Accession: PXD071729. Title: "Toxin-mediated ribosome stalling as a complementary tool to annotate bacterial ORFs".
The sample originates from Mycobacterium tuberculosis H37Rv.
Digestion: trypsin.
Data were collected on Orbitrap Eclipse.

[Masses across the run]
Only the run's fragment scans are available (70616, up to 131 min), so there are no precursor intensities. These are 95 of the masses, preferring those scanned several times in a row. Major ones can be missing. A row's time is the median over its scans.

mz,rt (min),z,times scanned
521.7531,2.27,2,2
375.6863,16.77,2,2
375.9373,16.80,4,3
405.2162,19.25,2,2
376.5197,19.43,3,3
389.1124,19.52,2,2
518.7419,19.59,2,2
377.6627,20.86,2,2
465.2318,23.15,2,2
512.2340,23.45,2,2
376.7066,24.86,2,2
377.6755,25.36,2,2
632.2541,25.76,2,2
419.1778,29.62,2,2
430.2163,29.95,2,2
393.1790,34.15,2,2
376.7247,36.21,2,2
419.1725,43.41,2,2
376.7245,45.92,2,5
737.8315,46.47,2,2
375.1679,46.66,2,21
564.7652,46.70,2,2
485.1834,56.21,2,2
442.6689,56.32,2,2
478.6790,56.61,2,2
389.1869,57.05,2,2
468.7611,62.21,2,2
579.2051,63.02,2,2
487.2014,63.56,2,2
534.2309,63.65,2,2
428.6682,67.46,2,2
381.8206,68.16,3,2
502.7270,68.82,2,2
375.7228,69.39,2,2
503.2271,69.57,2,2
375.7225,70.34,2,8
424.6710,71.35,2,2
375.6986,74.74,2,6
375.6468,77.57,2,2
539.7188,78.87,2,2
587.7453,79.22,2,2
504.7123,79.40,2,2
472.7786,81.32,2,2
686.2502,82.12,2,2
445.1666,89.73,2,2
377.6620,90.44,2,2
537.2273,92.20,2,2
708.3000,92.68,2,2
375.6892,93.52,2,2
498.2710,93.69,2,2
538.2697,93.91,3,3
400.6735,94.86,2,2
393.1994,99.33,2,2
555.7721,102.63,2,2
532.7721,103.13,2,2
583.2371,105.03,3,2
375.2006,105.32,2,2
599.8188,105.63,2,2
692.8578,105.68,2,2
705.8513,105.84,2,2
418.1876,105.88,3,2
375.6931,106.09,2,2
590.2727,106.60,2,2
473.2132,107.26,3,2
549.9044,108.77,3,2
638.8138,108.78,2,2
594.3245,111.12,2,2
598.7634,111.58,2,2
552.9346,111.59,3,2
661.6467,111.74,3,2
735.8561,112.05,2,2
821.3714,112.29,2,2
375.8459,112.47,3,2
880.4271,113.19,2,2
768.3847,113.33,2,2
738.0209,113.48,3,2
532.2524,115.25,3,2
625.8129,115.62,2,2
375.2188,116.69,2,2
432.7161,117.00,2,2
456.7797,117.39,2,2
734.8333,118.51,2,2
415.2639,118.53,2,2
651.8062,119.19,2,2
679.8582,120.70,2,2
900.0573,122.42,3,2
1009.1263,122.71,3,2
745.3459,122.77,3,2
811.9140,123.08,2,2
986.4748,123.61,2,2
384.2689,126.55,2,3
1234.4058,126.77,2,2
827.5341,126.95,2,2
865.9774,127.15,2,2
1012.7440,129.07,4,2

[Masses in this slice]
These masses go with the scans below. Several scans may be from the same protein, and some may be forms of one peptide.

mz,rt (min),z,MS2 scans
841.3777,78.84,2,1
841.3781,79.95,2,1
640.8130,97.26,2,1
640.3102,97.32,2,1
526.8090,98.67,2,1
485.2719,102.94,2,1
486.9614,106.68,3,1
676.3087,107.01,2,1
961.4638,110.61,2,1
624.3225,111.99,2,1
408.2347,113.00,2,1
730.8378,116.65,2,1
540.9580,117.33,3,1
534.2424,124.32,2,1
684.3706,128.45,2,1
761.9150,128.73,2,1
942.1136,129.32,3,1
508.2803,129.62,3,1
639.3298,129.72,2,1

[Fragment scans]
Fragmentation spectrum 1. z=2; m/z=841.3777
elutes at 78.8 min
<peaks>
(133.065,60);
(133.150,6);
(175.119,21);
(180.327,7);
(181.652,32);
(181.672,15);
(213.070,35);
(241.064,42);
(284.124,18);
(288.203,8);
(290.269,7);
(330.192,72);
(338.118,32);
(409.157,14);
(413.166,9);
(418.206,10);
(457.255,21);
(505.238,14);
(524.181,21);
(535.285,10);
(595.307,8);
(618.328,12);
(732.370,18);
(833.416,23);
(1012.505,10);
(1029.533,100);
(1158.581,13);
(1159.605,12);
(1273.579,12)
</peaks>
Sequences that fit:
* C[Pyro-carbamidomethyl]PPADEPVTNLSGGER - likely
Peaks accounted for:
mz,ion
1029.533,y10
241.064,b2
213.070,a2
338.118,b3
833.416,y8
175.119,y1
524.181,b5
732.370,y7
284.124,PAD internal
505.238,y5
409.157,b4
1158.581,y11
618.328,y6
1012.505,y10-NH3
418.206,y4
413.166,PADE internal

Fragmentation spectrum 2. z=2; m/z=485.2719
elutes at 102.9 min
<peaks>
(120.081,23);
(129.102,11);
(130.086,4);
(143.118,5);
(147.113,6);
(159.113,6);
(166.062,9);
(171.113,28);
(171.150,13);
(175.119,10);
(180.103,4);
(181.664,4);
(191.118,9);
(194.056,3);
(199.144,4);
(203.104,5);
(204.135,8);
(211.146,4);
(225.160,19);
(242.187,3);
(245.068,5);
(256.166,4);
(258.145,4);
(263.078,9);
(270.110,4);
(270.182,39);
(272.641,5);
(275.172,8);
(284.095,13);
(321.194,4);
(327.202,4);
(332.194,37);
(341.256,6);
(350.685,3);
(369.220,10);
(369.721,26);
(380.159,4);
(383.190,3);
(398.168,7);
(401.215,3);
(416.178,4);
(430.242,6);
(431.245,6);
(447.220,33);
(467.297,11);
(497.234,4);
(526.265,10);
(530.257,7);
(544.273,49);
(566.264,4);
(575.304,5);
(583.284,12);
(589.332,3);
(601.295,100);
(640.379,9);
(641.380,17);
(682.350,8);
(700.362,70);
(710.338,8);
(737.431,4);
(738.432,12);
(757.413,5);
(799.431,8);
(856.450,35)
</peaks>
Sequences that fit:
* IGVVGPN[Deamidated]GAGK - near certain
Peaks accounted for:
mz,ion
601.295,y7
700.362,y8
544.273,y6
270.182,b3
332.194,y4
856.450,y10
447.220,y5
171.113,b2
171.150,VV-CO internal
129.102,y1-H2O
275.172,y3
799.431,y9
204.135,y2
398.168,PN[Deamidated]GAG internal
147.113,y1
272.641,y6^2+
143.118,a2
130.086,y1-NH3
256.166,GVV internal
199.144,VV internal
258.145,y3-NH3
270.110,GPN[Deamidated] internal
350.685,y8^2+
242.187,a3

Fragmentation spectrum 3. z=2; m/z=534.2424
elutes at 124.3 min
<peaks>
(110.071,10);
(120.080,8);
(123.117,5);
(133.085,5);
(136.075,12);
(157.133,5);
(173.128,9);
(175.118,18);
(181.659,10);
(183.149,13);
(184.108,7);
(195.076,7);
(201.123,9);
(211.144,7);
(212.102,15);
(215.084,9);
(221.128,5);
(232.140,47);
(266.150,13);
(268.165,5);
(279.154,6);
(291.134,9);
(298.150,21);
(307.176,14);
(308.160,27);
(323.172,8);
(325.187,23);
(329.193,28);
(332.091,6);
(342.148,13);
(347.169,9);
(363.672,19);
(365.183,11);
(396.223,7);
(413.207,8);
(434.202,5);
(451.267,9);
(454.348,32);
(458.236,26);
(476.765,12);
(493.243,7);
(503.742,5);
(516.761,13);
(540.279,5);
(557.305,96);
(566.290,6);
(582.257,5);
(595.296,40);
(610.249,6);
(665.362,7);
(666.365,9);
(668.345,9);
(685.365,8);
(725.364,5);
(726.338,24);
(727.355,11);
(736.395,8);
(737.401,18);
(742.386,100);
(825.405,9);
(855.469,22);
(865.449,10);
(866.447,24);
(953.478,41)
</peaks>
Sequences that fit:
* C[Pyro-carbamidomethyl]VVMHEGPR - likely
Peaks accounted for:
mz,ion
595.296,y5
329.193,y3
458.236,y4
726.338,y6
298.150,y5^2+
363.672,y6^2+
175.118,y1
342.148,b3
110.071,immonium H
215.084,a2
825.405,y7
413.207,y7^2+
610.249,b5
582.257,a5

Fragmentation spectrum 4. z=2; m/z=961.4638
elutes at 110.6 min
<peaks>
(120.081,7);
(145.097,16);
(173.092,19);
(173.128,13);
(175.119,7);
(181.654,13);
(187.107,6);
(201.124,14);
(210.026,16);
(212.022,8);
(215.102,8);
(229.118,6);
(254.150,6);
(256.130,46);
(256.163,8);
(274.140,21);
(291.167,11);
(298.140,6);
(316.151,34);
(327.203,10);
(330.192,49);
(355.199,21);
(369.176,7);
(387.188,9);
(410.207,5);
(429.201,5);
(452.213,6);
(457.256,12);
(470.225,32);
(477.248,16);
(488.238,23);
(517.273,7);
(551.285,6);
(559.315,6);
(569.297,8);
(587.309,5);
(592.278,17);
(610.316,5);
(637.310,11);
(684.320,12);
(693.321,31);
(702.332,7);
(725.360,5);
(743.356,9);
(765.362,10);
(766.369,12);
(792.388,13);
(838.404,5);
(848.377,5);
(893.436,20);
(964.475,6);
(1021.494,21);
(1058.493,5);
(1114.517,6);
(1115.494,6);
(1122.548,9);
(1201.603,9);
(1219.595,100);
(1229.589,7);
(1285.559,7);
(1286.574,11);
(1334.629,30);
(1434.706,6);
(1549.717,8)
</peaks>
Sequences that fit:
* TATVDVDPTGATVTDWSGK isolated at M+1 - near certain
Peaks accounted for:
mz,ion
1219.595,y12
256.130,b3-H2O
316.151,TVD internal
470.225,b5-H2O
693.321,y6
1334.629,y13
488.238,b5
274.140,b3
1021.494,y10
355.199,b4-H2O
893.436,y8
173.092,b2
592.278,y5
477.248,y4
145.097,a2
201.124,TV internal
792.388,y7
173.128,TV-CO internal
684.320,b7-H2O
291.167,y3
387.188,ATVD internal
1122.548,y11
1201.603,y12-H2O
569.297,b6-H2O
215.102,VD internal
702.332,b7
964.475,y9
298.140,TVD-H2O internal
187.107,y2-NH3
587.309,b6
429.201,VDVD internal

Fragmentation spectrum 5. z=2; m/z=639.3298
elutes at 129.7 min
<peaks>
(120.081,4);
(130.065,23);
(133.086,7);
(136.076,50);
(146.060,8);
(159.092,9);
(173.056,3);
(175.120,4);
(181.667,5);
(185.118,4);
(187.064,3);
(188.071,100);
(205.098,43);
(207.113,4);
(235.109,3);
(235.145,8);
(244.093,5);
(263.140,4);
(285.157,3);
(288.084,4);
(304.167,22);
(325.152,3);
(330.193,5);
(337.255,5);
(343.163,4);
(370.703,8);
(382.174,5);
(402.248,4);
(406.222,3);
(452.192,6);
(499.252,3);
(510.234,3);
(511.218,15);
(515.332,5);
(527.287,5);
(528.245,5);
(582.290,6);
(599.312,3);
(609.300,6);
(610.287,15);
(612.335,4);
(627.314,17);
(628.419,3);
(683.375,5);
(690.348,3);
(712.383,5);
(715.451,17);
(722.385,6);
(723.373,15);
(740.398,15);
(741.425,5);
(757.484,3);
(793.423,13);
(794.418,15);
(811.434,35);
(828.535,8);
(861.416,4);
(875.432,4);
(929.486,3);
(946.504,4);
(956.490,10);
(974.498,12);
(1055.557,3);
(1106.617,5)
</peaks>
Sequences that fit:
* QGVGGEVLAYVW - near certain
Peaks accounted for:
mz,ion
136.076,immonium Y
205.098,y1
811.434,b9
304.167,y2
627.314,b7
511.218,b6-NH3
610.287,b7-NH3
740.398,b8
723.373,b8-NH3
793.423,b9-H2O
974.498,b10
956.490,b10-H2O
159.092,immonium W
235.145,YV-CO internal
722.385,b8-H2O
609.300,b7-H2O
382.174,b5-NH3
528.245,b6
244.093,GGE internal
263.140,YV internal
343.163,VGGE internal
946.504,a10
207.113,AY-CO internal
285.157,b3
235.109,AY internal
510.234,b6-H2O
1055.557,b11-H2O
325.152,b4-NH3

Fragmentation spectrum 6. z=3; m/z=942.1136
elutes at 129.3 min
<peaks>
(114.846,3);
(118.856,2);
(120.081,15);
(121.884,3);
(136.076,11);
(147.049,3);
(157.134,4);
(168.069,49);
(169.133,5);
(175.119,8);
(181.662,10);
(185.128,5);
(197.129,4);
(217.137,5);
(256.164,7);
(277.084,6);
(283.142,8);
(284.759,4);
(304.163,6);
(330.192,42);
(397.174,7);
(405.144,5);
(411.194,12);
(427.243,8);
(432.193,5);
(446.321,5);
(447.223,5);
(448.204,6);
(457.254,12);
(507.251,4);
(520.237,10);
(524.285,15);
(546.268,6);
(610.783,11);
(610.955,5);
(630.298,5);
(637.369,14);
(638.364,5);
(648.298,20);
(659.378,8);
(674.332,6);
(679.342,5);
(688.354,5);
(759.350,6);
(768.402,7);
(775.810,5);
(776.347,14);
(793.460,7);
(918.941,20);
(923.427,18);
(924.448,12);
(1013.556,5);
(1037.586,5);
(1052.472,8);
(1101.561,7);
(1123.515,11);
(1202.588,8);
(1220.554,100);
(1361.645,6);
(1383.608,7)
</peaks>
Sequences that fit:
* LMPGQGAIIGVGAM[Oxidation]EYPAEFQGASEER - very likely
Peaks accounted for:
mz,ion
1220.554,y11
648.298,y6
923.427,y8
524.285,PGQGAI internal
120.081,immonium F
776.347,y7
1123.515,y10
136.076,immonium Y
610.783,y11^2+
520.237,y4
175.119,y1
1052.472,y9
283.142,PGQ internal
1383.608,y12
768.402,b8
277.084,M[Oxidation]E internal
304.163,y2
1037.586,b11
217.137,a2
405.144,GAM[Oxidation]E internal
185.128,AI internal
157.134,AI-CO internal

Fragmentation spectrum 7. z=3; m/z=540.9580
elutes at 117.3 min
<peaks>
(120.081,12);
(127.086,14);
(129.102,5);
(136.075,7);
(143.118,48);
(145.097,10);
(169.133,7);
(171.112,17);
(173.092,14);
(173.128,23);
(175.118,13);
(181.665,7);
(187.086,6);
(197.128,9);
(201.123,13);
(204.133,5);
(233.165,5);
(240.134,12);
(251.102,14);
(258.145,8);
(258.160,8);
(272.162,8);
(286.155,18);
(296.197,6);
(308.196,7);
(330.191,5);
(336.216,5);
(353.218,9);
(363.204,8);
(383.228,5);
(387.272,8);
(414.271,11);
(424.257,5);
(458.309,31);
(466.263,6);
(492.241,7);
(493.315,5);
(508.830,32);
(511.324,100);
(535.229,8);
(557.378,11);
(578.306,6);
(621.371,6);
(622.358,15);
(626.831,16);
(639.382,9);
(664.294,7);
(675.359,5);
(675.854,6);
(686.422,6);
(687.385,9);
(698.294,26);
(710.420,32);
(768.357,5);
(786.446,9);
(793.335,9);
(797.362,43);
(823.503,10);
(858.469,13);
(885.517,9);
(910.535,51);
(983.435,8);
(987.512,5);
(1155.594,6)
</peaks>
Sequences that fit:
* TAVPPPAEGDEVAVLR - near certain
Peaks accounted for:
mz,ion
458.309,y4
626.831,y12^2+
173.092,b2
858.469,y8
175.118,y1
557.378,y5
145.097,a2
272.162,b3
387.272,y3
686.422,y6
578.306,y11^2+
1155.594,y11
466.263,b5
987.512,y9
675.359,y13^2+
Probably co-isolated: AVSLAQPPLGK/2 at m/z 540.83, with b2 171.112, y2 204.133, b3 258.145, y4 414.271, y5 511.324, y6 639.382, y7 710.420, y8 823.503, y9 910.535

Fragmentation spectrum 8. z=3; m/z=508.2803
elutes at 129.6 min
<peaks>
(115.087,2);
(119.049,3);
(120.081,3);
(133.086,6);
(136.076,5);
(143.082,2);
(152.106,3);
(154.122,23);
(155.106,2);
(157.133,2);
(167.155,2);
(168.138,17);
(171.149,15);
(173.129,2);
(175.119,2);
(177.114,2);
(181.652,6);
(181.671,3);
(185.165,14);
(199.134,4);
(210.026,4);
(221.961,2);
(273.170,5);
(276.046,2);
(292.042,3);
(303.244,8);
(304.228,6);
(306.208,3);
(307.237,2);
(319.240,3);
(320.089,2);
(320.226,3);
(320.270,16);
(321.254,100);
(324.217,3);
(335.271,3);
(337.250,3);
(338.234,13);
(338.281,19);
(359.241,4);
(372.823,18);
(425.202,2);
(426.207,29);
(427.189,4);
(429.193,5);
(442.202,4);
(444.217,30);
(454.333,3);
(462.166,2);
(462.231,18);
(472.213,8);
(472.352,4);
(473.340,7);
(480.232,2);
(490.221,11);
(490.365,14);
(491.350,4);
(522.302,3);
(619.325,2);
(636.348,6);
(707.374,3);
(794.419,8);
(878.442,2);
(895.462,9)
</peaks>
Sequences that fit:
* AASLTAITSANYIAR - very likely
Peaks accounted for:
mz,ion
895.462,y8
794.419,y7
636.348,y5
136.076,immonium Y
359.241,y3
522.302,y4
707.374,y6
143.082,b2
175.119,y1
619.325,y5-NH3
115.087,a2
878.442,y8-NH3

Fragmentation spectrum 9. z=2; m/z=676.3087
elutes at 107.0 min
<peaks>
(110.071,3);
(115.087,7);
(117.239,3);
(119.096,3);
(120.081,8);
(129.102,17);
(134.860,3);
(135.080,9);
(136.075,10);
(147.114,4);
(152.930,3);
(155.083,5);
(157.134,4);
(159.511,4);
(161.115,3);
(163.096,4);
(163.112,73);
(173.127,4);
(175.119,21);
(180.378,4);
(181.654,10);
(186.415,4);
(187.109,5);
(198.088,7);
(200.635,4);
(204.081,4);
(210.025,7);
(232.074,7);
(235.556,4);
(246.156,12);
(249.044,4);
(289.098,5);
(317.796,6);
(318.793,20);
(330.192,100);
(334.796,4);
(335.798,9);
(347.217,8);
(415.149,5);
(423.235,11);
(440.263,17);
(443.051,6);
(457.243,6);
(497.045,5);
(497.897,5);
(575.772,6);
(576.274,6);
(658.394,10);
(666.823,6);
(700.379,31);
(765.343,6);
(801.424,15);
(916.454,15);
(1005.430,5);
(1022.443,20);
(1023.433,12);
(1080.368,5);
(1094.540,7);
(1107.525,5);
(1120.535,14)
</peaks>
Sequences that fit:
* AC[Carbamidomethyl]GFDTPYPPAR - near certain
Peaks accounted for:
mz,ion
700.379,y6
175.119,y1
440.263,y4
801.424,y7
916.454,y8
1120.535,y10
246.156,y2
423.235,y4-NH3
136.075,immonium Y
120.081,immonium F
232.074,b2
289.098,b3
204.081,a2

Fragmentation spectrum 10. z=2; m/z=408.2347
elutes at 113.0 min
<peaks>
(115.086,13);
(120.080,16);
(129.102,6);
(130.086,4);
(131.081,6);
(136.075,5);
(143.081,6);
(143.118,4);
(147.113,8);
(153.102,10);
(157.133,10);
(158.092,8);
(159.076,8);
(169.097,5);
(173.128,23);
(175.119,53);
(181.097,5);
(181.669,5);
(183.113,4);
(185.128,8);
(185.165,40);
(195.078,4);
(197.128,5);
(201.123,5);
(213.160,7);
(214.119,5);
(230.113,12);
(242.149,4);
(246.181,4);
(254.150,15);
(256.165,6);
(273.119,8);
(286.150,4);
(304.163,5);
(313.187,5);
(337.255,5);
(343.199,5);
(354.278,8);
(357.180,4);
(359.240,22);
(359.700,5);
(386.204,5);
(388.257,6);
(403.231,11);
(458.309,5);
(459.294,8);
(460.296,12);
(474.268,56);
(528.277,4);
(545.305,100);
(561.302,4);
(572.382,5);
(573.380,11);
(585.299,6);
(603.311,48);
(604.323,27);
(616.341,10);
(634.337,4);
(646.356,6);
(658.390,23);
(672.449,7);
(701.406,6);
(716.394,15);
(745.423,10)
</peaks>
Sequences that fit:
* VIEDALR - near certain
Peaks accounted for:
mz,ion
474.268,y4
175.119,y1
603.311,y5
185.165,a2
359.240,y3
716.394,y6
158.092,y1-NH3
213.160,b2
585.299,y5-H2O

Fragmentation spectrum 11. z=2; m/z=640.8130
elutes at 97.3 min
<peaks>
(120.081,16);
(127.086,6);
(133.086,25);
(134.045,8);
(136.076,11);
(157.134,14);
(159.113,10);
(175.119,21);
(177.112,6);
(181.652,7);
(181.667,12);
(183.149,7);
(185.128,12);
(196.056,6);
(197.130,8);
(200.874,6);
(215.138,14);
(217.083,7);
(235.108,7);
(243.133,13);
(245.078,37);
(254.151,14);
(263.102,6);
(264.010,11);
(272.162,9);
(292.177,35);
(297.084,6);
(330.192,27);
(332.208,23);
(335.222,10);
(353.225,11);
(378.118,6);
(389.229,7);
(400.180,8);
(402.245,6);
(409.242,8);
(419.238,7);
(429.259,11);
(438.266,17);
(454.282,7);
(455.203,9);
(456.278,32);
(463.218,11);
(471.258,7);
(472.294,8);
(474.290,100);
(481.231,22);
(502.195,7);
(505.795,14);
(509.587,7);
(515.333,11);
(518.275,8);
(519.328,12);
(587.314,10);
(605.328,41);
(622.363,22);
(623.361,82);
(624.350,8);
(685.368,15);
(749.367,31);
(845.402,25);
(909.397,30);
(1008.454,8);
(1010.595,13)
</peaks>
Sequences that fit:
* LASVC[Carbamidomethyl]GSSPVM[Oxidation]R isolated at M+1 - near certain
Peaks accounted for:
mz,ion
749.367,y7
909.397,y8
175.119,y1
685.368,y7-CH4SO
157.134,a2
254.151,b3-H2O
185.128,b2
353.225,b4-H2O
272.162,b3
455.203,y8^2+
1008.454,y9
518.275,y4
454.282,y4-CH4SO

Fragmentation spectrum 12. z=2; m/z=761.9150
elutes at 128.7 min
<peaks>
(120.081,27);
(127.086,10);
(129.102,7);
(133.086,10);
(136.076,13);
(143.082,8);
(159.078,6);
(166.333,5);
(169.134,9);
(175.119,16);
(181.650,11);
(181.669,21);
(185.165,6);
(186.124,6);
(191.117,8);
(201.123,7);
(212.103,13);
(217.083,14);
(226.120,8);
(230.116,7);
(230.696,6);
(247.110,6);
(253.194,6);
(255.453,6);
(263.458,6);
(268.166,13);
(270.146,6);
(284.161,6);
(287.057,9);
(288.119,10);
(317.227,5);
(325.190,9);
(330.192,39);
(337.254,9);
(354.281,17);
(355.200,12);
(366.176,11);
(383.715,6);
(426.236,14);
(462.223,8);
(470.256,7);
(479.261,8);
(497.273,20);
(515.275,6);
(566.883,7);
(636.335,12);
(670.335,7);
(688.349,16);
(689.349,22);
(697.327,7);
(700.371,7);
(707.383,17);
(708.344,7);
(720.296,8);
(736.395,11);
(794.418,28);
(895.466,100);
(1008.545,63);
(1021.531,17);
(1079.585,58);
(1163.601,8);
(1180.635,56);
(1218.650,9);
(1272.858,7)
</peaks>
The same neutral mass as scan 8, at another charge. The peaks in common include scan 8's b2, y1, y6, y7 and y8.
Sequences that fit:
* AASLTAITSANYIAR - near certain
Peaks accounted for:
mz,ion
895.466,y8
1008.545,y9
1079.585,y10
1180.635,y11
794.418,y7
497.273,b6-H2O
707.383,y6
175.119,y1
426.236,b5-H2O
136.076,immonium Y
212.103,b3-H2O
325.190,b4-H2O
1163.601,y11-NH3
143.082,b2
201.123,SL internal
230.116,b3
515.275,b6
159.078,AS internal

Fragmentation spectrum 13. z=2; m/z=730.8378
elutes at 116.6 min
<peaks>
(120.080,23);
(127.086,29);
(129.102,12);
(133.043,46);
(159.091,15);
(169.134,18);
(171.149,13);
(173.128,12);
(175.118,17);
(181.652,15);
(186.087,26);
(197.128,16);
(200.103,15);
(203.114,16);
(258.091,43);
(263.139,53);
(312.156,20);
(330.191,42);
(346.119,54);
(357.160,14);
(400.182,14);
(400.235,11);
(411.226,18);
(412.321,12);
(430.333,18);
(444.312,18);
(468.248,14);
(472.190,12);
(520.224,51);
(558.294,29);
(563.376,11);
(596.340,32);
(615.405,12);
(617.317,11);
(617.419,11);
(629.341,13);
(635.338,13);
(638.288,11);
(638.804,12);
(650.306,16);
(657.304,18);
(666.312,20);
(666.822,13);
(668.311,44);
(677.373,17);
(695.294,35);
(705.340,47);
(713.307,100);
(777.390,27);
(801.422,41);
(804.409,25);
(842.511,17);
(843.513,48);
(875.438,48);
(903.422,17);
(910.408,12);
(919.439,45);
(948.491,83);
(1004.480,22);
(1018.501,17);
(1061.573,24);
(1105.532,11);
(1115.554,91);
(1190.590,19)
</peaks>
Sequences that fit:
* ANC[Carbamidomethyl]PVDVGKPC[Carbamidomethyl]PF - near certain
Peaks accounted for:
mz,ion
1115.554,y10
346.119,b3
263.139,y2
520.224,y4
705.340,y6
133.043,immonium C(cam)
919.439,y8
596.340,PVDVGK internal
186.087,b2
804.409,y7
120.080,immonium F
312.156,PVD internal
411.226,PVDV internal
1018.501,y9
357.160,C[Carbamidomethyl]PV internal
468.248,PVDVG internal
472.190,C[Carbamidomethyl]PVD internal
638.288,y11^2+

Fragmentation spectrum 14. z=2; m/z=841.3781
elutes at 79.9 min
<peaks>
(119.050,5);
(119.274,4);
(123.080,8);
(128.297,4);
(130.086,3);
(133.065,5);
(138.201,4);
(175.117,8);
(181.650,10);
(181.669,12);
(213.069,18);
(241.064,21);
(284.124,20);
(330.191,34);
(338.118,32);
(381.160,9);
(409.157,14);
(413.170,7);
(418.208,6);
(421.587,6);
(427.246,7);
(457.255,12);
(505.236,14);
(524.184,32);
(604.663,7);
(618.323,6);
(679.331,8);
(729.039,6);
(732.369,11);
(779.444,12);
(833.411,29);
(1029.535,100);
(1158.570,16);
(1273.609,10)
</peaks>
Sequences that fit:
* C[Pyro-carbamidomethyl]PPADEPVTNLSGGER - likely
Peaks accounted for:
mz,ion
1029.535,y10
524.184,b5
338.118,b3
833.411,y8
241.064,b2
284.124,PAD internal
213.069,a2
1158.570,y11
505.236,y5
409.157,b4
732.369,y7
1273.609,y12
381.160,a4
175.117,y1
413.170,PADE internal
618.323,y6
418.208,y4

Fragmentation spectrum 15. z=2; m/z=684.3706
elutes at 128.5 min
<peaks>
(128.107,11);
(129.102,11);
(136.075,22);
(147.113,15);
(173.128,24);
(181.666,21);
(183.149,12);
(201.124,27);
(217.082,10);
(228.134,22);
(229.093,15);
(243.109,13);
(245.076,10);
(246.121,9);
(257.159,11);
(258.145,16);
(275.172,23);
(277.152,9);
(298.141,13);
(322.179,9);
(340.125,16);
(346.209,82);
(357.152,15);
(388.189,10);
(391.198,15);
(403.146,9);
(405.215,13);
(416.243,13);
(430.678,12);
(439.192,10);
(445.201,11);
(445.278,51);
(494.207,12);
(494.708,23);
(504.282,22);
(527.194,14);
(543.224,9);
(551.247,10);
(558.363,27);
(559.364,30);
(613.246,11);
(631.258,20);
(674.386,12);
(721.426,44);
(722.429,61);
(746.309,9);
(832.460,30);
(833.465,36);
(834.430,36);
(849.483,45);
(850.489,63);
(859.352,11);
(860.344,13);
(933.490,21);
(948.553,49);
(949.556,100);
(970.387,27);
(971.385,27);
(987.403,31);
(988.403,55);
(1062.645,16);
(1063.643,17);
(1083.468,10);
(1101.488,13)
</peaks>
Sequences that fit:
* [Gln->pyro-Glu]-QLPIVC[Carbamidomethyl]GLDLTR - very likely
Peaks accounted for:
mz,ion
504.282,y4
933.490,y8
674.386,y6
322.179,b3
Probably co-isolated: VTDEGEGGNQIVQYLVAQK/3 at m/z 683.35, with y1 147.113, b2 201.124, y2 275.172, y3 346.209, y4 445.278, y5 558.363, b6 631.258, y6 721.426, b9 859.352, y8 948.553, b10 987.403

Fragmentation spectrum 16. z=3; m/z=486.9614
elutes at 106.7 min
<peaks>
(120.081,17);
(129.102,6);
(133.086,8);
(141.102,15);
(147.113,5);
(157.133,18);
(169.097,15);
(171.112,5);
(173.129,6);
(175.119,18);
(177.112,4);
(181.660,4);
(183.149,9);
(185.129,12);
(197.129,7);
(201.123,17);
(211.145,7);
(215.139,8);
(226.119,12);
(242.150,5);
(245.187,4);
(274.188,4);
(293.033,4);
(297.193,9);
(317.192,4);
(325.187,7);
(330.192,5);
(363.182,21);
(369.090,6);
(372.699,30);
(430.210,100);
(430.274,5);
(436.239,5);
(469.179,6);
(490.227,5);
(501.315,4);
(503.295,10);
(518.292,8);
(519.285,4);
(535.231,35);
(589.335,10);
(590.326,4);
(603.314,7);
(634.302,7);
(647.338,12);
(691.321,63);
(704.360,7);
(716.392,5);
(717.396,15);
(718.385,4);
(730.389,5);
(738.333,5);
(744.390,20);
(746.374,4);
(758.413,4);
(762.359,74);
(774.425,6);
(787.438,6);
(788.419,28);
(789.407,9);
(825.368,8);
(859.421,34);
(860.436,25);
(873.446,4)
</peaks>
Sequences that fit: no peptide assigned
Several fragments fit a peptide of similar m/z: IPAGVGDGMR/2 at m/z 486.75, with y1 175.119, b2 211.145, y3 363.182, y5 535.231, y6 634.302, y7 691.321, y8 762.359

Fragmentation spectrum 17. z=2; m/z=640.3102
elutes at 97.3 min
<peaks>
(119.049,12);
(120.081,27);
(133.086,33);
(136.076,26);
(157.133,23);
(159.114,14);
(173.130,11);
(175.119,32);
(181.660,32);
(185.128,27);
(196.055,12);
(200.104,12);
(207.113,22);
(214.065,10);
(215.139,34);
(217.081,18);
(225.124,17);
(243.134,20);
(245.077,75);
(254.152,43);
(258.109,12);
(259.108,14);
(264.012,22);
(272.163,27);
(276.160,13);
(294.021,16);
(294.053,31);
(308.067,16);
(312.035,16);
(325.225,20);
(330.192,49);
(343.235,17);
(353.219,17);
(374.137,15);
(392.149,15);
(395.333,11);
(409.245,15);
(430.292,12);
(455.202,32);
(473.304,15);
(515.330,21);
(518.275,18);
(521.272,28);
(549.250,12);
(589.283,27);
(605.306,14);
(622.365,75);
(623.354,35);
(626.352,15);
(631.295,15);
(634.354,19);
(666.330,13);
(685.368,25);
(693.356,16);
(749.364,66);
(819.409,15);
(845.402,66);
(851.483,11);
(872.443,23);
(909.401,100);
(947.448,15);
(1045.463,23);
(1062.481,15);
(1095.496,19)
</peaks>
Sequences that fit:
* LASVC[Carbamidomethyl]GSSPVM[Oxidation]R - near certain
Peaks accounted for:
mz,ion
909.401,y8
845.402,y8-CH4SO
749.364,y7
254.152,b3-H2O
175.119,y1
455.202,y8^2+
272.163,b3
185.128,b2
685.368,y7-CH4SO
157.133,a2
1095.496,y10
518.275,y4
353.219,b4-H2O
631.295,precursor-H2O^2+
605.306,y5

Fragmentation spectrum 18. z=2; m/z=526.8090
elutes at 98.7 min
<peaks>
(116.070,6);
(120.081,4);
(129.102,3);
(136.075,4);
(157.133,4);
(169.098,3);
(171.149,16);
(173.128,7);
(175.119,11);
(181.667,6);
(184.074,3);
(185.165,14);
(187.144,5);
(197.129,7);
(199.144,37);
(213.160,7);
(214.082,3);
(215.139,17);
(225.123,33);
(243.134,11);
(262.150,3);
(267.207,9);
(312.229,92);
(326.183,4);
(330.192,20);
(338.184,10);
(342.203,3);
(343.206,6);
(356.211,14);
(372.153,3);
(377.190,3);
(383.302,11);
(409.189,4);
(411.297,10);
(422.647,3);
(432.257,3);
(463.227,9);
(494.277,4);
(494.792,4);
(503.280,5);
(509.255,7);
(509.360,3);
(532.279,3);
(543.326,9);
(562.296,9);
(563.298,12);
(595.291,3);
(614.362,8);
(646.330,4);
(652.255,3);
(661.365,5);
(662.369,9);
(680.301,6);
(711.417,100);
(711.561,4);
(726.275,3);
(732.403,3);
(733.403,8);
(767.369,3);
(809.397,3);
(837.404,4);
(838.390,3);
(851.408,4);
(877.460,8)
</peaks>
Sequences that fit:
* [Acetyl]-SLVPASLPAR - near certain
Peaks accounted for:
mz,ion
711.417,y7
225.123,b2-H2O
215.139,a2
356.211,y7^2+
243.134,b2
175.119,y1
543.326,y5
614.362,y6
343.206,y3
326.183,y3-NH3
342.203,b3

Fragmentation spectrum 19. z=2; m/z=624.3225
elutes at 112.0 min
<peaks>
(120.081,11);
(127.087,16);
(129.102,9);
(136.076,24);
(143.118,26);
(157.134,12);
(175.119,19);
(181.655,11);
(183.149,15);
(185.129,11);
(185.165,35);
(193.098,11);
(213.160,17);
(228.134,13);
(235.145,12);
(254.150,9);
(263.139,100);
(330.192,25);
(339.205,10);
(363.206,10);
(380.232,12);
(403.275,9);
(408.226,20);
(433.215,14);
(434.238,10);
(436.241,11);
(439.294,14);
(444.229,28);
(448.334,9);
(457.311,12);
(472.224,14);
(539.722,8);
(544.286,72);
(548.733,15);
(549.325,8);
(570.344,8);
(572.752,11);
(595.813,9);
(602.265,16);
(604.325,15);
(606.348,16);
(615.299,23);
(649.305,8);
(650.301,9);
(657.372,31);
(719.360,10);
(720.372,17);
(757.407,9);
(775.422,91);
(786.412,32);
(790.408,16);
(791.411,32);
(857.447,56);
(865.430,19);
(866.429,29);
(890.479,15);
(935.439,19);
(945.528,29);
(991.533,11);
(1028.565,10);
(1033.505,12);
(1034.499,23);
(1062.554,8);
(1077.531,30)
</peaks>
Sequences that fit:
* GIGYAELPASNR - near certain
Peaks accounted for:
mz,ion
544.286,y5
857.447,y8
786.412,y7
657.372,y6
1077.531,y10
444.229,b5-H2O
143.118,a2
136.076,immonium Y
175.119,y1
228.134,b3
595.813,y11^2+
Probably co-isolated: GPM[Oxidation]GLPELTSTK/2 at m/z 623.82, with y4 436.241, b5 472.224, y5 549.325, y7 775.422, y9 945.528

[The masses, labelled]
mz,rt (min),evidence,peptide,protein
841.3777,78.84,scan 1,C[Pyro-carbamidomethyl]PPADEPVTNLSGGER (uncertain),"ettA, if the peptide is right"
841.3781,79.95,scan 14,C[Pyro-carbamidomethyl]PPADEPVTNLSGGER (uncertain),"ettA, if the peptide is right"
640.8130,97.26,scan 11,LASVC[Carbamidomethyl]GSSPVM[Oxidation]R isolated at M+1,iunH
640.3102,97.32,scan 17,LASVC[Carbamidomethyl]GSSPVM[Oxidation]R,iunH
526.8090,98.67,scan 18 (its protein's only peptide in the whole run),[Acetyl]-SLVPASLPAR,ybdK (rests on one peptide)
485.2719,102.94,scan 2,IGVVGPN[Deamidated]GAGK,ettA
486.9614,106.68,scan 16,not assigned,-
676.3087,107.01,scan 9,AC[Carbamidomethyl]GFDTPYPPAR,bkdB
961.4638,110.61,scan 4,TATVDVDPTGATVTDWSGK isolated at M+1,iunH
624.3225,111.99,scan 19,GIGYAELPASNR,iunH
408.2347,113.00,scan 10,VIEDALR,iunH (or a close relative)
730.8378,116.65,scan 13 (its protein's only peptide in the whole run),ANC[Carbamidomethyl]PVDVGKPC[Carbamidomethyl]PF,Probable PhiRv1 phage protein (O06610) (rests on one peptide)
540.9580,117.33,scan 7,TAVPPPAEGDEVAVLR,kgd
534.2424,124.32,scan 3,C[Pyro-carbamidomethyl]VVMHEGPR (uncertain),"bkdB, if the peptide is right"
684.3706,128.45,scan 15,[Gln->pyro-Glu]-QLPIVC[Carbamidomethyl]GLDLTR,iunH
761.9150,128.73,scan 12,AASLTAITSANYIAR,gcvP
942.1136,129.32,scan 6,LMPGQGAIIGVGAM[Oxidation]EYPAEFQGASEER,kgd
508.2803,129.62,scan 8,AASLTAITSANYIAR,gcvP
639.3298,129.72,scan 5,QGVGGEVLAYVW,rpsH

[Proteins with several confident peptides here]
- Scans 4, 10, 11, 15, 17 and 19: 5 peptides of Probable nucleoside hydrolase IunH (Purine nucleosidase) (iunH, O50418). These scans cover residues 85-96, 182-193, 205-223 and 259-277 of its 308 residues. 1 of the peptides could also come from a close relative.
- Scans 6 and 7: 2 peptides of Multifunctional 2-oxoglutarate metabolism enzyme (kgd, P9WIS5). These scans cover residues 93-108 and 272-298 of its 1231 residues.